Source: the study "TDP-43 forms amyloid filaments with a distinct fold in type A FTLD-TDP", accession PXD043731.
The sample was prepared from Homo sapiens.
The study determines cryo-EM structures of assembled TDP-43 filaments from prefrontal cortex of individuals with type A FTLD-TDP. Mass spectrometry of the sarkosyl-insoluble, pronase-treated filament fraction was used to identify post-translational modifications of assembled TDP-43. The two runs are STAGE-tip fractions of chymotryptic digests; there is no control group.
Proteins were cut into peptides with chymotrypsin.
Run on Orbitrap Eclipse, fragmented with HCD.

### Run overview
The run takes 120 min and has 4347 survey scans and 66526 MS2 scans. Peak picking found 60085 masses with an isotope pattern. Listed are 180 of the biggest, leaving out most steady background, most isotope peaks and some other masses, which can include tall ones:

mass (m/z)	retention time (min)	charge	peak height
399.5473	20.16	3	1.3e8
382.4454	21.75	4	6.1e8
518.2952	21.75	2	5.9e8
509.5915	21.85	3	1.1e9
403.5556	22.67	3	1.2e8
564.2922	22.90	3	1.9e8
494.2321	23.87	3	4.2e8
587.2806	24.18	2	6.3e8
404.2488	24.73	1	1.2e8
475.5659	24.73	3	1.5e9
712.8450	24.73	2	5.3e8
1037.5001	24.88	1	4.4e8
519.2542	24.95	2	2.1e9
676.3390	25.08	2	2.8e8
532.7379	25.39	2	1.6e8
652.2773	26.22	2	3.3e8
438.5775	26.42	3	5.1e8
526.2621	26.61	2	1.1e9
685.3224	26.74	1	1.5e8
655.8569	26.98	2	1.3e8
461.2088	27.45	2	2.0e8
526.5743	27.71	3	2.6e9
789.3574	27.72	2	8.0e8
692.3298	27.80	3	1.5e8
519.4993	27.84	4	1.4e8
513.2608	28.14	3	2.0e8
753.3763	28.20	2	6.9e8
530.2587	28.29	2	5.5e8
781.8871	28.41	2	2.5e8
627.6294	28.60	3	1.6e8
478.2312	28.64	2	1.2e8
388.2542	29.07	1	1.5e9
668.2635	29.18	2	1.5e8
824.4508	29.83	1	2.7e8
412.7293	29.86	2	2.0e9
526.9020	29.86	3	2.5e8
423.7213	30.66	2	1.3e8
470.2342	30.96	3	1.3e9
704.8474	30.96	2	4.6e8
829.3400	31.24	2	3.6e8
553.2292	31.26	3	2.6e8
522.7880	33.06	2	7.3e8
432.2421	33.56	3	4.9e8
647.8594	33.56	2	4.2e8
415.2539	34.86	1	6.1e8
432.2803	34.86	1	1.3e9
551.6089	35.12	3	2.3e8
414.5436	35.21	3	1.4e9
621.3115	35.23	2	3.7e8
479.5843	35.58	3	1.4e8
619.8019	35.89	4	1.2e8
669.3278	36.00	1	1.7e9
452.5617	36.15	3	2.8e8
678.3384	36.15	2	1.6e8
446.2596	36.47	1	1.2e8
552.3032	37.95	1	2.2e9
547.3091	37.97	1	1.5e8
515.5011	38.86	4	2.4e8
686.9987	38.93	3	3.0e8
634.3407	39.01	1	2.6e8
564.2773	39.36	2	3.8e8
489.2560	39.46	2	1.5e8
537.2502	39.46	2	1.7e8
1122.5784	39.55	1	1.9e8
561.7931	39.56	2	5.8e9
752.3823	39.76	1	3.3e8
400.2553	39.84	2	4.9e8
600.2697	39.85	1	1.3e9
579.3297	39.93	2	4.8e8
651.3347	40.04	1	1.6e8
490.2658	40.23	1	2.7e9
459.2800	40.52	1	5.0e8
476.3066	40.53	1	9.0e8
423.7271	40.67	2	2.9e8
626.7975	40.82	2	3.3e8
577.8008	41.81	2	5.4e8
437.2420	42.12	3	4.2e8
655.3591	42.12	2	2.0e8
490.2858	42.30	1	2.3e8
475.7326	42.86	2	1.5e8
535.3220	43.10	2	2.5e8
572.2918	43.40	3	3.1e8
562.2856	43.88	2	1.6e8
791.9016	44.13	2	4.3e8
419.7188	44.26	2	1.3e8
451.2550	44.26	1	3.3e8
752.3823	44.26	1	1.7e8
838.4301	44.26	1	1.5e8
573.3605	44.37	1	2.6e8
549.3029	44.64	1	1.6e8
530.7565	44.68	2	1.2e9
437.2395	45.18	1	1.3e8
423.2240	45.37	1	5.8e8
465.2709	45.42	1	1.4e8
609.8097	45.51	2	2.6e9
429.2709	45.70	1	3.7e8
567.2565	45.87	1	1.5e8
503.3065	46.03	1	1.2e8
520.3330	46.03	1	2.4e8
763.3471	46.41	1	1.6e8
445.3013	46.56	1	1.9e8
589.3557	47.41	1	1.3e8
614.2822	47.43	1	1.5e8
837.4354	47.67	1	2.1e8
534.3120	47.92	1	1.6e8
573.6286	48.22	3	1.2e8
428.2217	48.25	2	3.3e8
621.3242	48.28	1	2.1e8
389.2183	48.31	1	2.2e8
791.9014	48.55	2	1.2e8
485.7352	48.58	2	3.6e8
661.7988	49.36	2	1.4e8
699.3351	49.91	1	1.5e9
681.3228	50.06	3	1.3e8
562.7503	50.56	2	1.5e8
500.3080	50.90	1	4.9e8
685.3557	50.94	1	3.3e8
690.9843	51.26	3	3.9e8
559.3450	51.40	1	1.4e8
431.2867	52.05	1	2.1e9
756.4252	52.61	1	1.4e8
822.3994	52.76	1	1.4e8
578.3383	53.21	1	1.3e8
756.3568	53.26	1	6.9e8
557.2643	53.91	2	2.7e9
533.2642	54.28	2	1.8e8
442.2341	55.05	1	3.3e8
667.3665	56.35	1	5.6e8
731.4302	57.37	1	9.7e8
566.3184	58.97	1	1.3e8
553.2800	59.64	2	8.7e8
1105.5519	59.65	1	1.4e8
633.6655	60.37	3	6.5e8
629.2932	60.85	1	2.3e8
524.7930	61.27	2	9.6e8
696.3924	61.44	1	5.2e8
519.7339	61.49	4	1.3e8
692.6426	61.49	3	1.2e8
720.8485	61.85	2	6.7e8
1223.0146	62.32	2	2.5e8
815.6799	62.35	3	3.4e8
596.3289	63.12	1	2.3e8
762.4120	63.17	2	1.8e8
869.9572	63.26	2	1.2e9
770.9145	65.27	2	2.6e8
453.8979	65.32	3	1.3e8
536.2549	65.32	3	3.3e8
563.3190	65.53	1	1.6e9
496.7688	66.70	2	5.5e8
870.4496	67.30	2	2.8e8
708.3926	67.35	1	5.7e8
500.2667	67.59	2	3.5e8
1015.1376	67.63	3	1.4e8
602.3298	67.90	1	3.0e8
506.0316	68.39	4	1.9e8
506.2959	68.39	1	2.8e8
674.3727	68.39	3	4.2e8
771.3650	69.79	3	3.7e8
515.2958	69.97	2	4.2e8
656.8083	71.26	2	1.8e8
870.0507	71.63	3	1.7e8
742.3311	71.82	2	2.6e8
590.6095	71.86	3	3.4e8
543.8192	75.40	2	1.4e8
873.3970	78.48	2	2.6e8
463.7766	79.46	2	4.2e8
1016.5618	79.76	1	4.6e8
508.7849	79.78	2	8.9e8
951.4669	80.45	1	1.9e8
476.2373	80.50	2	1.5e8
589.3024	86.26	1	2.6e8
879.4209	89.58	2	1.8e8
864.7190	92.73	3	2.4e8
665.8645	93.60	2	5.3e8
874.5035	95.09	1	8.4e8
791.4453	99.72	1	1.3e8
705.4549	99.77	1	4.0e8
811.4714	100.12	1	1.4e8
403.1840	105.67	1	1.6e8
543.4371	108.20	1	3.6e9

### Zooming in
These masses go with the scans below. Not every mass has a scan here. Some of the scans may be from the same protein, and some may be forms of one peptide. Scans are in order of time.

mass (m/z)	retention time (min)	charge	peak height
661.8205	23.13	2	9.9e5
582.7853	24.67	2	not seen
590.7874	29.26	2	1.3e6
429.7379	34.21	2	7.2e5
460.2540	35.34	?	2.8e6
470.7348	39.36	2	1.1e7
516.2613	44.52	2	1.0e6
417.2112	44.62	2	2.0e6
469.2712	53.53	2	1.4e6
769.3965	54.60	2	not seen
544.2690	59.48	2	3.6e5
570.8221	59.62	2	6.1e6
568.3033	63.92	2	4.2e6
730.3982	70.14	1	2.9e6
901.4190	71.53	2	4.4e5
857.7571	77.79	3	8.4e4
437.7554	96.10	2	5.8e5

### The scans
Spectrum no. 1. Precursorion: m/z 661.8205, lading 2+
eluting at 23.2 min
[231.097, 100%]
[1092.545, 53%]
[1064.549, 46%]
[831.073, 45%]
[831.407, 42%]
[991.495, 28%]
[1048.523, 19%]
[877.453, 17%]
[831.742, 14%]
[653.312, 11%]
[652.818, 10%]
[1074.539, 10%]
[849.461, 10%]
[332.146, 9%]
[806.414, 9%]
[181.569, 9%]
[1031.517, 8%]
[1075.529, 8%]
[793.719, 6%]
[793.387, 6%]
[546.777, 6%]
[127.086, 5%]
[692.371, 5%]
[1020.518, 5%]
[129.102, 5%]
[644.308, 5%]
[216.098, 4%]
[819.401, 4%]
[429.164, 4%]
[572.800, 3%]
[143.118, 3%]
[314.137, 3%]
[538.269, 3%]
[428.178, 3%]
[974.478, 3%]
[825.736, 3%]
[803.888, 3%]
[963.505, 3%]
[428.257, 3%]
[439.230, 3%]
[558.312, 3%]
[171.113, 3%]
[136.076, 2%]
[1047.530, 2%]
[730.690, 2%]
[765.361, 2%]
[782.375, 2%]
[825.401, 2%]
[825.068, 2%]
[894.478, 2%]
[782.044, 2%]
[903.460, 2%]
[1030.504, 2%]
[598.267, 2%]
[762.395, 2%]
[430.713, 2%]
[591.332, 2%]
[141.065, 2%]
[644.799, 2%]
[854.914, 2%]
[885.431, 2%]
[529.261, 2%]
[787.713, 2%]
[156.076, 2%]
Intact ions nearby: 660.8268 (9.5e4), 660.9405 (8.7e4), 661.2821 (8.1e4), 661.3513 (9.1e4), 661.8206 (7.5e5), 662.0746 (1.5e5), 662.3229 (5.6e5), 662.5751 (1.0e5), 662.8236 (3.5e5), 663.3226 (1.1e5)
Peak assignments: 231.097 y2; 332.146 y3; 171.113 b2; 428.257 b4; 692.371 b6; 806.414 b7; 877.453 b8; 439.230 b8^2+; 991.495 b9; 1092.545 b10; 546.777 b10^2+; 314.137 y3-H2O; 428.178 y4-H2O; 429.164 y4-NH3; 430.713 b8-NH3^2+; 974.478 b9-NH3; 1074.539 b10-H2O; 143.118 a2; 849.461 a8; 963.505 a9; 1064.549 a10; 652.818 prec-H2O^2+; 653.312 prec-NH3^2+; 216.098 int(TN); 136.076 immonium Y
Candidates, best first:
1. GLTRYTNANTPD (confident)

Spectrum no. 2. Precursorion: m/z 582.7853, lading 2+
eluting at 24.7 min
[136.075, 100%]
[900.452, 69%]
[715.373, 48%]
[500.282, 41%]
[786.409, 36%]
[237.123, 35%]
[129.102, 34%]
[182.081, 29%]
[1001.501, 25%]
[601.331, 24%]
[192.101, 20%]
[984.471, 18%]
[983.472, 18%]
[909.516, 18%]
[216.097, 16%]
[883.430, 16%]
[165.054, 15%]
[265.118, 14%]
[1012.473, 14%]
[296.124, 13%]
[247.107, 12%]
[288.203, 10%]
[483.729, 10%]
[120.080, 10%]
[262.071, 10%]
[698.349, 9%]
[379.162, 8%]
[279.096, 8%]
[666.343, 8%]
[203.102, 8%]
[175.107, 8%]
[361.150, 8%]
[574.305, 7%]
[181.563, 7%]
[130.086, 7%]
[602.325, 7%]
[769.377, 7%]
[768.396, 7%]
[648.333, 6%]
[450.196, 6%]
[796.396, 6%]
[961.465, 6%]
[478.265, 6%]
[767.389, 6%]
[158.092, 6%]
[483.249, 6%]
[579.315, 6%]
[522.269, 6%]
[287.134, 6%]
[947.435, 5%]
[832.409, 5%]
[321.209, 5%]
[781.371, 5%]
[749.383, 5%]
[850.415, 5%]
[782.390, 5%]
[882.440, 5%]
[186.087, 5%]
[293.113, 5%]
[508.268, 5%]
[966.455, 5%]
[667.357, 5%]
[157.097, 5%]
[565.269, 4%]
Peak assignments: 288.203 y2; 500.282 y4; 601.331 y5; 715.373 y6; 786.409 y7; 900.452 y8; 1001.501 y9; 265.118 b2; 379.162 b3; 450.196 b4; 698.349 y6-NH3; 768.396 y7-H2O; 769.377 y7-NH3; 882.440 y8-H2O; 883.430 y8-NH3; 984.471 y9-NH3; 247.107 b2-H2O; 361.150 b3-H2O; 237.123 a2; 158.092 int(NA-CO); 186.087 int(NA); 216.097 int(TN); 287.134 int(TNA); 136.075 immonium Y
Candidates, best first:
1. YTNANTPDRL (confident)

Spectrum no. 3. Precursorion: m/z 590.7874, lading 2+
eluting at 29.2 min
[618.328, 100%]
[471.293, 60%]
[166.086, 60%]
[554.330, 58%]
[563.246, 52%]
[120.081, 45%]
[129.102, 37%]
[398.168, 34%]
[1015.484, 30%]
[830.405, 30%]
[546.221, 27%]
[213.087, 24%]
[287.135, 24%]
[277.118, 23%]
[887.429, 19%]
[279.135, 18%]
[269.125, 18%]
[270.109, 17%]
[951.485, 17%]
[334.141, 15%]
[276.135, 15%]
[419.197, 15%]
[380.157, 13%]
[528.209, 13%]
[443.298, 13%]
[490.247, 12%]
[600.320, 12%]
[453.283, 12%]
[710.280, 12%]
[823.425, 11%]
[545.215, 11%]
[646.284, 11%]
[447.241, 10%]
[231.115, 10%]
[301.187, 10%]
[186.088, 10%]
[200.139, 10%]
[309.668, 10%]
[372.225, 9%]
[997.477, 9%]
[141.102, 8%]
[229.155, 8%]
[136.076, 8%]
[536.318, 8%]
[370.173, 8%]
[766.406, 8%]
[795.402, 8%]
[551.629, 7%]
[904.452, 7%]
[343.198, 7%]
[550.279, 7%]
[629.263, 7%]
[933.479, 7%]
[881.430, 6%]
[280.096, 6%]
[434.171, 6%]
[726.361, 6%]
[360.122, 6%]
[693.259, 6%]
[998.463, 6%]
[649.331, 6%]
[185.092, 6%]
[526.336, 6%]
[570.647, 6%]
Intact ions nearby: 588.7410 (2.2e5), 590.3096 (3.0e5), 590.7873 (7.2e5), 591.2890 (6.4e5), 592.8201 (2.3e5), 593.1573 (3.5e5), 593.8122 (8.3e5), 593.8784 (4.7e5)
Peak assignments: 166.086 y1; 563.246 y5; 710.280 y6; 200.139 b2; 301.187 b3; 372.225 b4; 471.293 b5; 618.328 b6; 309.668 b6^2+; 830.405 b8; 887.429 b9; 1015.484 b10; 276.135 y2-H2O; 277.118 y2-NH3; 334.141 y3-NH3; 546.221 y5-NH3; 646.284 y6-CH4SO; 693.259 y6-NH3; 453.283 b5-H2O; 554.330 b6-CH4SO; 600.320 b6-H2O; 766.406 b8-CH4SO; 823.425 b9-CH4SO; 951.485 b10-CH4SO; 997.477 b10-H2O; 998.463 b10-NH3; 443.298 a5; 185.092 int(PD-CO); 186.088 int(GQ); 213.087 int(PD); 270.109 int(PDG); 343.198 int(ATAV); 360.122 int(M(ox)PD); 398.168 int(PDGQ); 419.197 int(TAVM(ox)); 120.081 immonium F
Candidates, best first:
1. KATAVM(ox)PDGQF (confident)

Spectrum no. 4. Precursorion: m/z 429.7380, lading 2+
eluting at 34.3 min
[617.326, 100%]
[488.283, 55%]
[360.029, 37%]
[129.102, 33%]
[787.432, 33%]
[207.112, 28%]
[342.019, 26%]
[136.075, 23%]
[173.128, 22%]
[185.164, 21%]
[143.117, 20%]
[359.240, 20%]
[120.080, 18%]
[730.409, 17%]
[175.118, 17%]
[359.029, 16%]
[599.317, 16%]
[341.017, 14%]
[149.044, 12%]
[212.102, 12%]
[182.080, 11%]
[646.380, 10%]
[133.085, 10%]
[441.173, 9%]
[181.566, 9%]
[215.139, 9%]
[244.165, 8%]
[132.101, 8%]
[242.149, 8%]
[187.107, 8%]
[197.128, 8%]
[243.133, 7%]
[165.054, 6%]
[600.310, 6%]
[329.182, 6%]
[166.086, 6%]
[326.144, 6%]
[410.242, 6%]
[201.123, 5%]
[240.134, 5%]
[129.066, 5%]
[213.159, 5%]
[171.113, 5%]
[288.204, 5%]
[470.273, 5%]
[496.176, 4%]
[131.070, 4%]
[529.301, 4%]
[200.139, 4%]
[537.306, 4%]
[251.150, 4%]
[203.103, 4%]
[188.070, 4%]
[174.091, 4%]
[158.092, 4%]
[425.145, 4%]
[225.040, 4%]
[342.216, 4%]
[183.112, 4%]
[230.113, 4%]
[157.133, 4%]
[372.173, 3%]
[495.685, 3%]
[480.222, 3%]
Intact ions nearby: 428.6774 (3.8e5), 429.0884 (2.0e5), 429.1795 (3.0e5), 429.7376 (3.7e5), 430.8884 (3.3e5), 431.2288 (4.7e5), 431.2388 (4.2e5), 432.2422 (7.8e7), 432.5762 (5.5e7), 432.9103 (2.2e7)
Peak assignments: 175.118 y1; 288.204 y2; 359.240 y3; 488.283 y4; 617.326 y5; 730.409 y6; 242.149 b2; 158.092 y1-NH3; 342.216 y3-NH3; 470.273 y4-H2O; 599.317 y5-H2O; 372.173 int(LEE)
Candidates, best first:
1. QLEEALR (probable)

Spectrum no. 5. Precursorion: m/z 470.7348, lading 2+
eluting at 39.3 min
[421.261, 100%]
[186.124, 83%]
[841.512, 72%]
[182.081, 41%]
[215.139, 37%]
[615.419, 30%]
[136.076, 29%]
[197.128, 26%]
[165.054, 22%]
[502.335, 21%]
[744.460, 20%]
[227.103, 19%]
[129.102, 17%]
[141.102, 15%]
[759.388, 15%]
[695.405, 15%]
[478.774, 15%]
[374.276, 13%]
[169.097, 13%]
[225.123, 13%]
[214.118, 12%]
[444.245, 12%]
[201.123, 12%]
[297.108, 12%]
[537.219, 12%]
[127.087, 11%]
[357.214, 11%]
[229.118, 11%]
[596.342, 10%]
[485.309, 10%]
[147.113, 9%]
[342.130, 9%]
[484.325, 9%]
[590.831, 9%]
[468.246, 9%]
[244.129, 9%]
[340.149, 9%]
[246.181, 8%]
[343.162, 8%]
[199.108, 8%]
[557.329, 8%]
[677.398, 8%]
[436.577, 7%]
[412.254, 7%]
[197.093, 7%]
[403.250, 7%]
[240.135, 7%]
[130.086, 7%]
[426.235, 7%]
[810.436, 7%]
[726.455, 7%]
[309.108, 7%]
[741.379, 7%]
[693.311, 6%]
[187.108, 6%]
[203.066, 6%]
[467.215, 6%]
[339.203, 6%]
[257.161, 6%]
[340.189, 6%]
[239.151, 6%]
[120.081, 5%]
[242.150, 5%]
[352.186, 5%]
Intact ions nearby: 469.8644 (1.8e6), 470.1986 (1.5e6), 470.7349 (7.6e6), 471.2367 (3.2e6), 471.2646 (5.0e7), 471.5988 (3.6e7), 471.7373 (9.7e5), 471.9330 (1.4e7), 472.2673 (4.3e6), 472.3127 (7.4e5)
Peak assignments: 182.081 y1; 297.108 y2; 244.129 b2; 357.214 b3; 444.245 b4; 557.329 b5; 759.388 b7; 227.103 b2-NH3; 339.203 b3-H2O; 340.189 b3-NH3; 426.235 b4-H2O; 741.379 b7-H2O; 136.076 immonium Y
Candidates, best first:
1. KDISLSDY (confident)

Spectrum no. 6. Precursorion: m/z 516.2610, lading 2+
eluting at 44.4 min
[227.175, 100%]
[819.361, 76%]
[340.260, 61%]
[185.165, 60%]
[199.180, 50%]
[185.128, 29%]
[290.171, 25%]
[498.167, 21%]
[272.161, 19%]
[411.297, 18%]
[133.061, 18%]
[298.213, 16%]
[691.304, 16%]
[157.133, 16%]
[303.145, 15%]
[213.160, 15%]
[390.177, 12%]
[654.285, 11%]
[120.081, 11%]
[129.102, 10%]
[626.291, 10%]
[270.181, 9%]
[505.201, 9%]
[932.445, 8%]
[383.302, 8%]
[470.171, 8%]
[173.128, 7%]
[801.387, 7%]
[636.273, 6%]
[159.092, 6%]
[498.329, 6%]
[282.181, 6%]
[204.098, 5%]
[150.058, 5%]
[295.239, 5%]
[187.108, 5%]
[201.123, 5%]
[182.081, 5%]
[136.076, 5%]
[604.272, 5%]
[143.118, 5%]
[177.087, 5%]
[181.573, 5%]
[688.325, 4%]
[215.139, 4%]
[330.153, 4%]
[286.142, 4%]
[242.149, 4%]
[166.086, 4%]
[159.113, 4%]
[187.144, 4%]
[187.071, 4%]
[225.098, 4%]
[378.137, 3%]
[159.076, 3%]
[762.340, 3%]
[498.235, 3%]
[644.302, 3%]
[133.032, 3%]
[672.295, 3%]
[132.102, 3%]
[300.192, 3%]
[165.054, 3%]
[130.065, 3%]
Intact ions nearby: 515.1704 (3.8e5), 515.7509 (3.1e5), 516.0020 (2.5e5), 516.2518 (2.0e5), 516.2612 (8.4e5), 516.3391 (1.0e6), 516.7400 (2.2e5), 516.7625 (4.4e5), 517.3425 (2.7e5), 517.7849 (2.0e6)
Peak assignments: 166.086 y1; 303.145 y2; 390.177 y3; 505.201 y4; 604.272 y5; 691.304 y6; 762.340 y7; 819.361 y8; 932.445 y9; 213.160 b2; 270.181 b3; 185.165 a2; 242.149 int(IGA); 120.081 immonium F
Candidates, best first:
1. VIGASVDSHF (confident)

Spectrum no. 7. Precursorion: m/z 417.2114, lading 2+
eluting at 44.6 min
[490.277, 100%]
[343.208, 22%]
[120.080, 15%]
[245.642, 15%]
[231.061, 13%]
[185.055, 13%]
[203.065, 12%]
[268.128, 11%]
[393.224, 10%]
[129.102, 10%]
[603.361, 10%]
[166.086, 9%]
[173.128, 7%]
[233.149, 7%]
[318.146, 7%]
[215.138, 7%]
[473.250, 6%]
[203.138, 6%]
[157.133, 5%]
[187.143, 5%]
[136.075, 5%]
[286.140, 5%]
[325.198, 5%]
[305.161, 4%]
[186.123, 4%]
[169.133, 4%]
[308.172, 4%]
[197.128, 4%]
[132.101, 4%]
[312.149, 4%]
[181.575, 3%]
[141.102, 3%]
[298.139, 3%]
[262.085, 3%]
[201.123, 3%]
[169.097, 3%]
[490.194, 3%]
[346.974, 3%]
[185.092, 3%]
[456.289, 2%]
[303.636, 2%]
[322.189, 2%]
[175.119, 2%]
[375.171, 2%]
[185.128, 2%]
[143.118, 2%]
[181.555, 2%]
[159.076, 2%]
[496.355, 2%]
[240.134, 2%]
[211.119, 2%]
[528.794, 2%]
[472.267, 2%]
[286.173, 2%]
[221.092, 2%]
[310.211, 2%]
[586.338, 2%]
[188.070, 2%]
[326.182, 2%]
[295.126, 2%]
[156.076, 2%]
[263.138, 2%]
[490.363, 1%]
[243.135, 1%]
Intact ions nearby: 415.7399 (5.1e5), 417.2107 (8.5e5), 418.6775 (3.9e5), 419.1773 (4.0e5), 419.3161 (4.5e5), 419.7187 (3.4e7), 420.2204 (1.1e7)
Peak assignments: 166.086 y1; 322.189 y2; 393.224 y3; 490.277 y4; 245.642 y4^2+; 603.361 y5; 231.061 b2; 305.161 y2-NH3; 472.267 y4-H2O; 473.250 y4-NH3; 586.338 y5-NH3; 203.065 a2; 141.102 int(PA-CO); 169.097 int(PA); 325.198 int(PAR); 120.080 immonium F
Candidates, best first:
1. DDLPARF (probable)

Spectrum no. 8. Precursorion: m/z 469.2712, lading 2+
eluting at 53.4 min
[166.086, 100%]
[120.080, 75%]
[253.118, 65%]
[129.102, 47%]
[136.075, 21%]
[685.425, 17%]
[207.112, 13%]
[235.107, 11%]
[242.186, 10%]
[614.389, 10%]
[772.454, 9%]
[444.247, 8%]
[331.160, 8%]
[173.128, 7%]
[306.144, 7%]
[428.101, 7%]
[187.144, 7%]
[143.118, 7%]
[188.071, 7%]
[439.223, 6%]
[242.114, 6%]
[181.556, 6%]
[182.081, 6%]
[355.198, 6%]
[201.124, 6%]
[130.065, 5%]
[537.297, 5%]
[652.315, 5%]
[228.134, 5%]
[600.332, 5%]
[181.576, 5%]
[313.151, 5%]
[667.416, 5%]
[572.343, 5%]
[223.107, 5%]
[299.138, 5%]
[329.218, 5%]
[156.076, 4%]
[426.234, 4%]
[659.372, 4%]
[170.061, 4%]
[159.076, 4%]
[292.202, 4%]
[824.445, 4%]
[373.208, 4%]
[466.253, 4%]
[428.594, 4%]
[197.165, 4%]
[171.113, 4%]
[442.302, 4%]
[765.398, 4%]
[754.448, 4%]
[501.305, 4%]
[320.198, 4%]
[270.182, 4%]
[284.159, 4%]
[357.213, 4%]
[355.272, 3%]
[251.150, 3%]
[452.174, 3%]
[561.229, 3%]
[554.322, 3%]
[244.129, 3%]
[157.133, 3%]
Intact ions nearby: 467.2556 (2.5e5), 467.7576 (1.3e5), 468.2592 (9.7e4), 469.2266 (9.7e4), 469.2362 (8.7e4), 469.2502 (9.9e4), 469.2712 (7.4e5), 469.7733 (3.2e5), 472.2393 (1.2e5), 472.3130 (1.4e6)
Peak assignments: 166.086 y1; 253.118 y2; 824.445 y8; 242.186 b2; 355.272 b3; 442.302 b4; 614.389 b6; 685.425 b7; 772.454 b8; 235.107 y2-H2O; 306.144 y3-H2O; 667.416 b7-H2O; 754.448 b8-H2O; 159.076 int(AS); 173.128 int(LS-CO); 201.124 int(LS); 244.129 int(TAA); 329.218 int(KLS); 331.160 int(STAA); 373.208 int(LSTA); 120.080 immonium F
Candidates, best first:
1. LKLSTAASF (confident)

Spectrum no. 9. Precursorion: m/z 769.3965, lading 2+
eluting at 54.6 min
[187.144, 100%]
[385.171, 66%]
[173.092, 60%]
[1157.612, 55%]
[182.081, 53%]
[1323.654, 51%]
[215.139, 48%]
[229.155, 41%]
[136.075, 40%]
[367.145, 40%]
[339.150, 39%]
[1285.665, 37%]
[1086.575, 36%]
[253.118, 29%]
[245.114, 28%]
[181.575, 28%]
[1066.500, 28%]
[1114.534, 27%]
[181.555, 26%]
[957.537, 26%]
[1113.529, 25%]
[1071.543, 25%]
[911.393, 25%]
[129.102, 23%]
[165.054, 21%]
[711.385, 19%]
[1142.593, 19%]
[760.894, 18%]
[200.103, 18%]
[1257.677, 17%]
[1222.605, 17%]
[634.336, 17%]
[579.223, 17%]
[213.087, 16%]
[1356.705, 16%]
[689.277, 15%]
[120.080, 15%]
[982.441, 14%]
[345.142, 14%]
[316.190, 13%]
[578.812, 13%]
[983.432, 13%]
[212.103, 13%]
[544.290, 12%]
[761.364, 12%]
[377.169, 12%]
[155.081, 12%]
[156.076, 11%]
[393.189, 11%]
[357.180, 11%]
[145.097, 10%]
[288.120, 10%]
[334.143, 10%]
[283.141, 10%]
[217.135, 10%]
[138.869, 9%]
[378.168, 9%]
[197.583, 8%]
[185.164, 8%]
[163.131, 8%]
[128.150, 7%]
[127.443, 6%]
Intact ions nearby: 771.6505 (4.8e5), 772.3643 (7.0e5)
Peak assignments: 182.081 y1; 253.118 y2; 1222.605 y11; 1323.654 y12; 215.139 b2; 316.190 b3; 957.537 b9; 1086.575 b10; 1157.612 b11; 1285.665 b12; 1356.705 b13; 634.336 b12-H2O^2+; 187.144 a2; 1257.677 a12; 200.103 int(AQ); 136.075 immonium Y
Candidates, best first:
1. TLTGVSRLEEAQAY (confident)

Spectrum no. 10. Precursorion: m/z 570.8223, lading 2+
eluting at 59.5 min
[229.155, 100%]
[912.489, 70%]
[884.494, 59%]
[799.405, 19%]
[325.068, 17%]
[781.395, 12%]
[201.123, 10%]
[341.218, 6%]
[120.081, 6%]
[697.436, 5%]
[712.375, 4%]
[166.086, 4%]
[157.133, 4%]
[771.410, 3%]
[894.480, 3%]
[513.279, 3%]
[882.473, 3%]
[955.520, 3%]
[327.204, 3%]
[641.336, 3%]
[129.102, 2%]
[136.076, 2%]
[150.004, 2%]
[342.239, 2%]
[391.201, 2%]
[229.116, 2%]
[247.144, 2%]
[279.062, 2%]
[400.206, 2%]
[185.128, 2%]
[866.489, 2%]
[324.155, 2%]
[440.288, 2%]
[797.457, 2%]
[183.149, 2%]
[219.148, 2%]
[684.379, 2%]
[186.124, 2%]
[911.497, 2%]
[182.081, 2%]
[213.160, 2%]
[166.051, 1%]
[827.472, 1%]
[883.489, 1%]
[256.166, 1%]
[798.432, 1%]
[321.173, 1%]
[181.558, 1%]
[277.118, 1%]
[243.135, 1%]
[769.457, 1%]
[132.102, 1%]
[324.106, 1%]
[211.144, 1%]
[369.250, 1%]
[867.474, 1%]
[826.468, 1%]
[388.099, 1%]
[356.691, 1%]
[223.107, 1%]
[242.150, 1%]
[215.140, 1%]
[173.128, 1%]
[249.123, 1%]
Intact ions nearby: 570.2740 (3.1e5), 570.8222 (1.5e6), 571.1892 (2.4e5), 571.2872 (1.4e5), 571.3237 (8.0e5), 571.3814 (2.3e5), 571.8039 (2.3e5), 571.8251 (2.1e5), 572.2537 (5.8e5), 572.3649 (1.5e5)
Peak assignments: 132.102 y1; 229.155 y2; 342.239 y3; 513.279 b4; 641.336 b5; 321.173 b5^2+; 712.375 b6; 356.691 b6^2+; 799.405 b7; 400.206 b7^2+; 912.489 b8; 211.144 y2-H2O; 781.395 b7-H2O; 391.201 b7-H2O^2+; 894.480 b8-H2O; 684.379 a6; 771.410 a7; 884.494 a8; 173.128 int(SL-CO); 201.123 int(SL); 242.150 int(LQ)
Candidates, best first:
1. DRLQQASLPL (confident)

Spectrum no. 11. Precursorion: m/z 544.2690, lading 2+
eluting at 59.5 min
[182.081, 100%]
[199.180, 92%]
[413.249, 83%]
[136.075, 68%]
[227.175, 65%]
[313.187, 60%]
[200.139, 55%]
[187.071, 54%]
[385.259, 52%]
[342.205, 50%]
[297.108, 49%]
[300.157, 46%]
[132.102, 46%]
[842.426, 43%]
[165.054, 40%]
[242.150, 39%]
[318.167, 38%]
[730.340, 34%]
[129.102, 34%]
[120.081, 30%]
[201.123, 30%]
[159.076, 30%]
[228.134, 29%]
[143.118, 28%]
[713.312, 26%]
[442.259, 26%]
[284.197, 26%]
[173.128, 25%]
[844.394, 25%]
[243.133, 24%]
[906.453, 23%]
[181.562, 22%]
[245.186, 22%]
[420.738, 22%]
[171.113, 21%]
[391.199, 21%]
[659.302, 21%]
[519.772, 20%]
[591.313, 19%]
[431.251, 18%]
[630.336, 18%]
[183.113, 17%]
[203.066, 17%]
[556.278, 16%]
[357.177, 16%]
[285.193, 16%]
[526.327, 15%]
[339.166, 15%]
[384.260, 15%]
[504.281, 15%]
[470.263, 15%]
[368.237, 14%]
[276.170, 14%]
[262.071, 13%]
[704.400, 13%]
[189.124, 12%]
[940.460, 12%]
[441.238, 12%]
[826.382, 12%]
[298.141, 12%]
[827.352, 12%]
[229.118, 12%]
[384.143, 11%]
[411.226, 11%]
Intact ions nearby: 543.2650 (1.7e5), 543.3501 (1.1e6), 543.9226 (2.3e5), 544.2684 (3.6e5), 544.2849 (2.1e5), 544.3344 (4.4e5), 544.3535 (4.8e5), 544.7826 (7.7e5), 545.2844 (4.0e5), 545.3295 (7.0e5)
Compared with scan 5, the neutral mass is about 147.07 Da heavier. Recurring here: that scan's y1 and y2. Moved by the same mass: scan 5's b2 to 391.199 (b3 here), b3 to 504.281 (b4 here), b4 to 591.313 (b5 here), b5 to 704.400 (b6 here), b7 to 906.453 (b8 here).
Peak assignments: 182.081 y1; 297.108 y2; 384.143 y3; 940.460 y8; 276.170 b2; 391.199 b3; 504.281 b4; 591.313 b5; 704.400 b6; 906.453 b8; 120.081 immonium F; 136.075 immonium Y
Candidates, best first:
1. FKDISLSDY (confident)

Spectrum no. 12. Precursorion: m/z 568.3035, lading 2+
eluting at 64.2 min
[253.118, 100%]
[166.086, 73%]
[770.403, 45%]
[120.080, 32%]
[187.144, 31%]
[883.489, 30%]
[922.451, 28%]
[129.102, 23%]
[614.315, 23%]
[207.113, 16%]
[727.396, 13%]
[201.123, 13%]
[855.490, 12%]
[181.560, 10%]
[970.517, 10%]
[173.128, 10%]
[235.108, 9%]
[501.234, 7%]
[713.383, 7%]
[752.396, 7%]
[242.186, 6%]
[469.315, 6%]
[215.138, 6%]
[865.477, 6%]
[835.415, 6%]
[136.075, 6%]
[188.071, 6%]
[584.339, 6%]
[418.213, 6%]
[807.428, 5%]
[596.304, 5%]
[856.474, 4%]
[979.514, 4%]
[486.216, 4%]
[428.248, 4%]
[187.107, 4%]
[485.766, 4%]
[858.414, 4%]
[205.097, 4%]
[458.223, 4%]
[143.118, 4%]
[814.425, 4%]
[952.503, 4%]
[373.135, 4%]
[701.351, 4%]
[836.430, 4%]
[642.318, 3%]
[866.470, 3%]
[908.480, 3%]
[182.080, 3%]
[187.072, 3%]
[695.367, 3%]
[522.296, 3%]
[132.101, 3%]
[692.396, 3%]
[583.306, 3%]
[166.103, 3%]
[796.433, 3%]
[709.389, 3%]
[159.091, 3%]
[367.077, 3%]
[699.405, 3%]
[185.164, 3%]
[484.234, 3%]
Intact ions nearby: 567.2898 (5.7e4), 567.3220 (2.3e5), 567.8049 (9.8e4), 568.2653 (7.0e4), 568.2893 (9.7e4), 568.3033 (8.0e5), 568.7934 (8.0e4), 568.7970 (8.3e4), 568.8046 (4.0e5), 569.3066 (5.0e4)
Peak assignments: 166.086 y1; 253.118 y2; 979.514 y9; 469.315 b5; 584.339 b6; 713.383 b7; 770.403 b8; 883.489 b9; 970.517 b10; 485.766 b10^2+; 235.108 y2-H2O; 695.367 b7-H2O; 752.396 b8-H2O; 865.477 b9-H2O; 866.470 b9-NH3; 952.503 b10-H2O; 129.102 a2; 242.186 a3; 855.490 a9; 173.128 int(IS-CO); 187.072 int(AD); 201.123 int(IS); 373.135 int(ADEG); 428.248 int(LKAD); 120.080 immonium F
Candidates, best first:
1. GVLKADEGISF (confident)

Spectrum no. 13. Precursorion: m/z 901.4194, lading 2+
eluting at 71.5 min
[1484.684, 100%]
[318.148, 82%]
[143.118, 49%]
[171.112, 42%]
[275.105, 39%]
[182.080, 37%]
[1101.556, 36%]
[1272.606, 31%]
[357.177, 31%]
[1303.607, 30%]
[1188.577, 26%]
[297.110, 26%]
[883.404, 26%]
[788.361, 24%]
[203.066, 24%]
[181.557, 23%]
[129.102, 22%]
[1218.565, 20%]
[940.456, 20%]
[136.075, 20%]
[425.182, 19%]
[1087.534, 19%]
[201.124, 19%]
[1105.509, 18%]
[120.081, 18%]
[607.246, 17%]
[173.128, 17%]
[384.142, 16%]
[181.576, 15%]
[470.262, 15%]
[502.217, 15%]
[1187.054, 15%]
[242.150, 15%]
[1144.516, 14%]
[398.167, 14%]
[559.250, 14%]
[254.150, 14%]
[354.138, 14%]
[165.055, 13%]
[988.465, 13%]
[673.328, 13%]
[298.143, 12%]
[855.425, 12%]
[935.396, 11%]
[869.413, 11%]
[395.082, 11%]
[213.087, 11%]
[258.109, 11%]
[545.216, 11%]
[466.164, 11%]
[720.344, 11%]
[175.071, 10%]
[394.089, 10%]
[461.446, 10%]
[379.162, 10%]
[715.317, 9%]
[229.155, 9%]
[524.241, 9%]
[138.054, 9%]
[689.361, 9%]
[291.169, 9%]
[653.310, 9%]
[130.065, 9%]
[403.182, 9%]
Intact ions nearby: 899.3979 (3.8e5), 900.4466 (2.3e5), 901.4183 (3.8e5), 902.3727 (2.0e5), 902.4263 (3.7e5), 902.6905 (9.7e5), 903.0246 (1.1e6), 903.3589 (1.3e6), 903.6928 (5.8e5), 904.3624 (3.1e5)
Compared with scan 11, this peptide measures about 714.30 Da heavier. Shared peaks include that scan's y1, y2, y3 and y8. Shifted by that mass: that scan's b3 to 1105.509 (b10 here), b4 to 1218.565 (b11 here).
Peak assignments: 182.080 y1; 297.110 y2; 384.142 y3; 940.456 y8; 1087.534 y9; 1272.606 y11; 1484.684 y13; 171.112 b2; 318.148 b3; 715.317 b7; 1105.509 b10; 1218.565 b11; 653.310 b12^2+; 254.150 b3-CH4SO; 143.118 a2; 869.413 prec-CH4SO^2+; 173.128 int(IS-CO); 175.071 int(SD-CO); 201.124 int(IS); 203.066 int(SD); 213.087 int(PD); 398.167 int(PDGQ); 403.182 int(SLSD); 673.328 int(PDGQFK); 120.081 immonium F; 136.075 immonium Y
Candidates, best first:
1. AVM(ox)PDGQFKDISLSDY (confident)

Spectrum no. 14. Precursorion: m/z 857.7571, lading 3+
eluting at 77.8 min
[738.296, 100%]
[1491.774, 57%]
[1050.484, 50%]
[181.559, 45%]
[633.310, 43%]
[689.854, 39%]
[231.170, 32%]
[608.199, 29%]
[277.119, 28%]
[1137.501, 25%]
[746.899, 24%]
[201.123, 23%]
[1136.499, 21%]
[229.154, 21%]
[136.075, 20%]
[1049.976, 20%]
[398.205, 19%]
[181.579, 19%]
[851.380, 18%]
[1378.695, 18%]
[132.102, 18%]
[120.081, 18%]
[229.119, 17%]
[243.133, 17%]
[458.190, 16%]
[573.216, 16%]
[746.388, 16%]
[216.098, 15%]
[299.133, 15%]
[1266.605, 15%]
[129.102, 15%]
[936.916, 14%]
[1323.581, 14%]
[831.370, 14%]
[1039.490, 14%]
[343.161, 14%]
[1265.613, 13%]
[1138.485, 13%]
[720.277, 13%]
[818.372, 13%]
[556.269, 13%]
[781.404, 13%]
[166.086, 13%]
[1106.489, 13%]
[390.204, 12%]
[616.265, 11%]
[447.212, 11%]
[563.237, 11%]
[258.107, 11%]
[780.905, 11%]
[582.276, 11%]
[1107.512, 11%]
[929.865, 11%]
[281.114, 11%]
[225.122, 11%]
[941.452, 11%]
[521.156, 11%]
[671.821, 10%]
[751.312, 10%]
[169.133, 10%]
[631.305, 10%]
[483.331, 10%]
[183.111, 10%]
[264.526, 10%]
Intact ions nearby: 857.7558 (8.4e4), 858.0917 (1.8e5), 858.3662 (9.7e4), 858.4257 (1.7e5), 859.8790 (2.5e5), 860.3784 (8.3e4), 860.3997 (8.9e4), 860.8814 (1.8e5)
Peak assignments: 132.102 y1; 231.170 y2; 483.331 b5; 1265.613 b12; 633.310 b12^2+; 1378.695 b13; 689.854 b13^2+; 1491.774 b14; 746.388 b14^2+; 1049.976 b20^2+; 183.111 b2-NH3; 780.905 b15-H2O^2+; 781.404 b15-NH3^2+; 343.161 int(NDI); 1266.605 b12 M+1
Candidates, best first:
1. KAAIVHNVDSDDLISM(ox)GSNDIEVL (probable)

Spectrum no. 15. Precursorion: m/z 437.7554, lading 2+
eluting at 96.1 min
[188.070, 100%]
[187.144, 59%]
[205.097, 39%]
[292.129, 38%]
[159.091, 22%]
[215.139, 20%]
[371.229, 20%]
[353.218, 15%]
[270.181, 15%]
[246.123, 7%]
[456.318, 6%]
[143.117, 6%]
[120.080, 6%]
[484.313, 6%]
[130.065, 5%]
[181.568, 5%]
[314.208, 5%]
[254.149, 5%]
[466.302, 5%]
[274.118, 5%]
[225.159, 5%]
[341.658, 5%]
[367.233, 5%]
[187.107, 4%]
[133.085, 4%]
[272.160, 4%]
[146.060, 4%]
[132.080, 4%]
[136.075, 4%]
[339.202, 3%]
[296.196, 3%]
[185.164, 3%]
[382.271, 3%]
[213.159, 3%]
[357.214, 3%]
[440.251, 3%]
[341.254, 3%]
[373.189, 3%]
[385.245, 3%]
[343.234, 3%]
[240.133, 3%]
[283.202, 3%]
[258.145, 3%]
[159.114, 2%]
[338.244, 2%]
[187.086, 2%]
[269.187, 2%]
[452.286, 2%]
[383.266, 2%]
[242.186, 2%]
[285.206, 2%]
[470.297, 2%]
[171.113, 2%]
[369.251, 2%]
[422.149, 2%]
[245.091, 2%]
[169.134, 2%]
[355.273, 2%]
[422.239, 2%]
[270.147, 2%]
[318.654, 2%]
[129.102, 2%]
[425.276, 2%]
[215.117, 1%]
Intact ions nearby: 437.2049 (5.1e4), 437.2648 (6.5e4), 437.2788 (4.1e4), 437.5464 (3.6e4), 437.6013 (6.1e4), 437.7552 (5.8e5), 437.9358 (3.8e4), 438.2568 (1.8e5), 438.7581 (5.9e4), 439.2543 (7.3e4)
Peak assignments: 205.097 y1; 292.129 y2; 215.139 b2; 314.208 b3; 371.229 b4; 484.313 b5; 187.086 y1-H2O; 274.118 y2-H2O; 373.189 y3-H2O; 296.196 b3-H2O; 353.218 b4-H2O; 466.302 b5-H2O; 187.144 a2; 343.234 a4; 456.318 a5; 143.117 int(GI-CO); 159.114 int(VS-CO); 171.113 int(GI); 185.164 int(LV-CO); 187.107 int(VS); 213.159 int(LV); 270.181 int(LVG); 357.214 int(GIVS); 369.251 int(VGIV); 383.266 int(LVGI); 159.091 immonium W
Candidates, best first:
1. TLVGIVSW (confident)

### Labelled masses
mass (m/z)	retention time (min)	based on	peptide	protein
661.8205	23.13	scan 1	GLTRYTNANTPD	Chymotrypsinogen A (P00766) of Bos taurus, a contaminant
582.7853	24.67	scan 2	YTNANTPDRL	Chymotrypsinogen A (P00766) of Bos taurus, a contaminant
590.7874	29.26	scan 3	KATAVM(ox)PDGQF	PRDX1
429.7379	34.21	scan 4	QLEEALR	-
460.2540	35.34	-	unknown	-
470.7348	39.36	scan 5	KDISLSDY	PRDX1
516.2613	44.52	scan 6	VIGASVDSHF	PRDX1
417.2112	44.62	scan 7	DDLPARF	RNF13
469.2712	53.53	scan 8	LKLSTAASF	Chymotrypsinogen A (P00766) of Bos taurus, a contaminant
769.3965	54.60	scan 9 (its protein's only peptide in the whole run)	TLTGVSRLEEAQAY	BARGIN (or a close relative) (rests on one peptide)
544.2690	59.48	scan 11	FKDISLSDY	PRDX1
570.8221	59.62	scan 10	DRLQQASLPL	Chymotrypsinogen A (P00766) of Bos taurus, a contaminant
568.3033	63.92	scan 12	GVLKADEGISF	PRDX1
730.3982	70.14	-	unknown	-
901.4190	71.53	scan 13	AVM(ox)PDGQFKDISLSDY	PRDX1
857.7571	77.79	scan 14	KAAIVHNVDSDDLISM(ox)GSNDIEVL	RNF13
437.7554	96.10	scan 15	TLVGIVSW	Chymotrypsinogen A (P00766) of Bos taurus (or a close relative), a contaminant

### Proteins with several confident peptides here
- Scans 1, 2, 8, 10 and 15: 5 peptides of Chymotrypsinogen A (P00766, Bos taurus), a common contaminant. These scans cover residues 106-114, 142-162 and 208-215 of its 245 residues. 1 of the peptides could also come from a close relative.
- Scans 3, 5, 6, 11, 12 and 13: 6 peptides of Peroxiredoxin-1 (PRDX1, Q06830). These scans cover residues 16-34, 73-82 and 117-127 of its 199 residues.
- Scans 7 and 14: 2 peptides of E3 ubiquitin-protein ligase RNF13 (RNF13, O43567). These scans cover residues 49-55 and 117-140 of its 381 residues.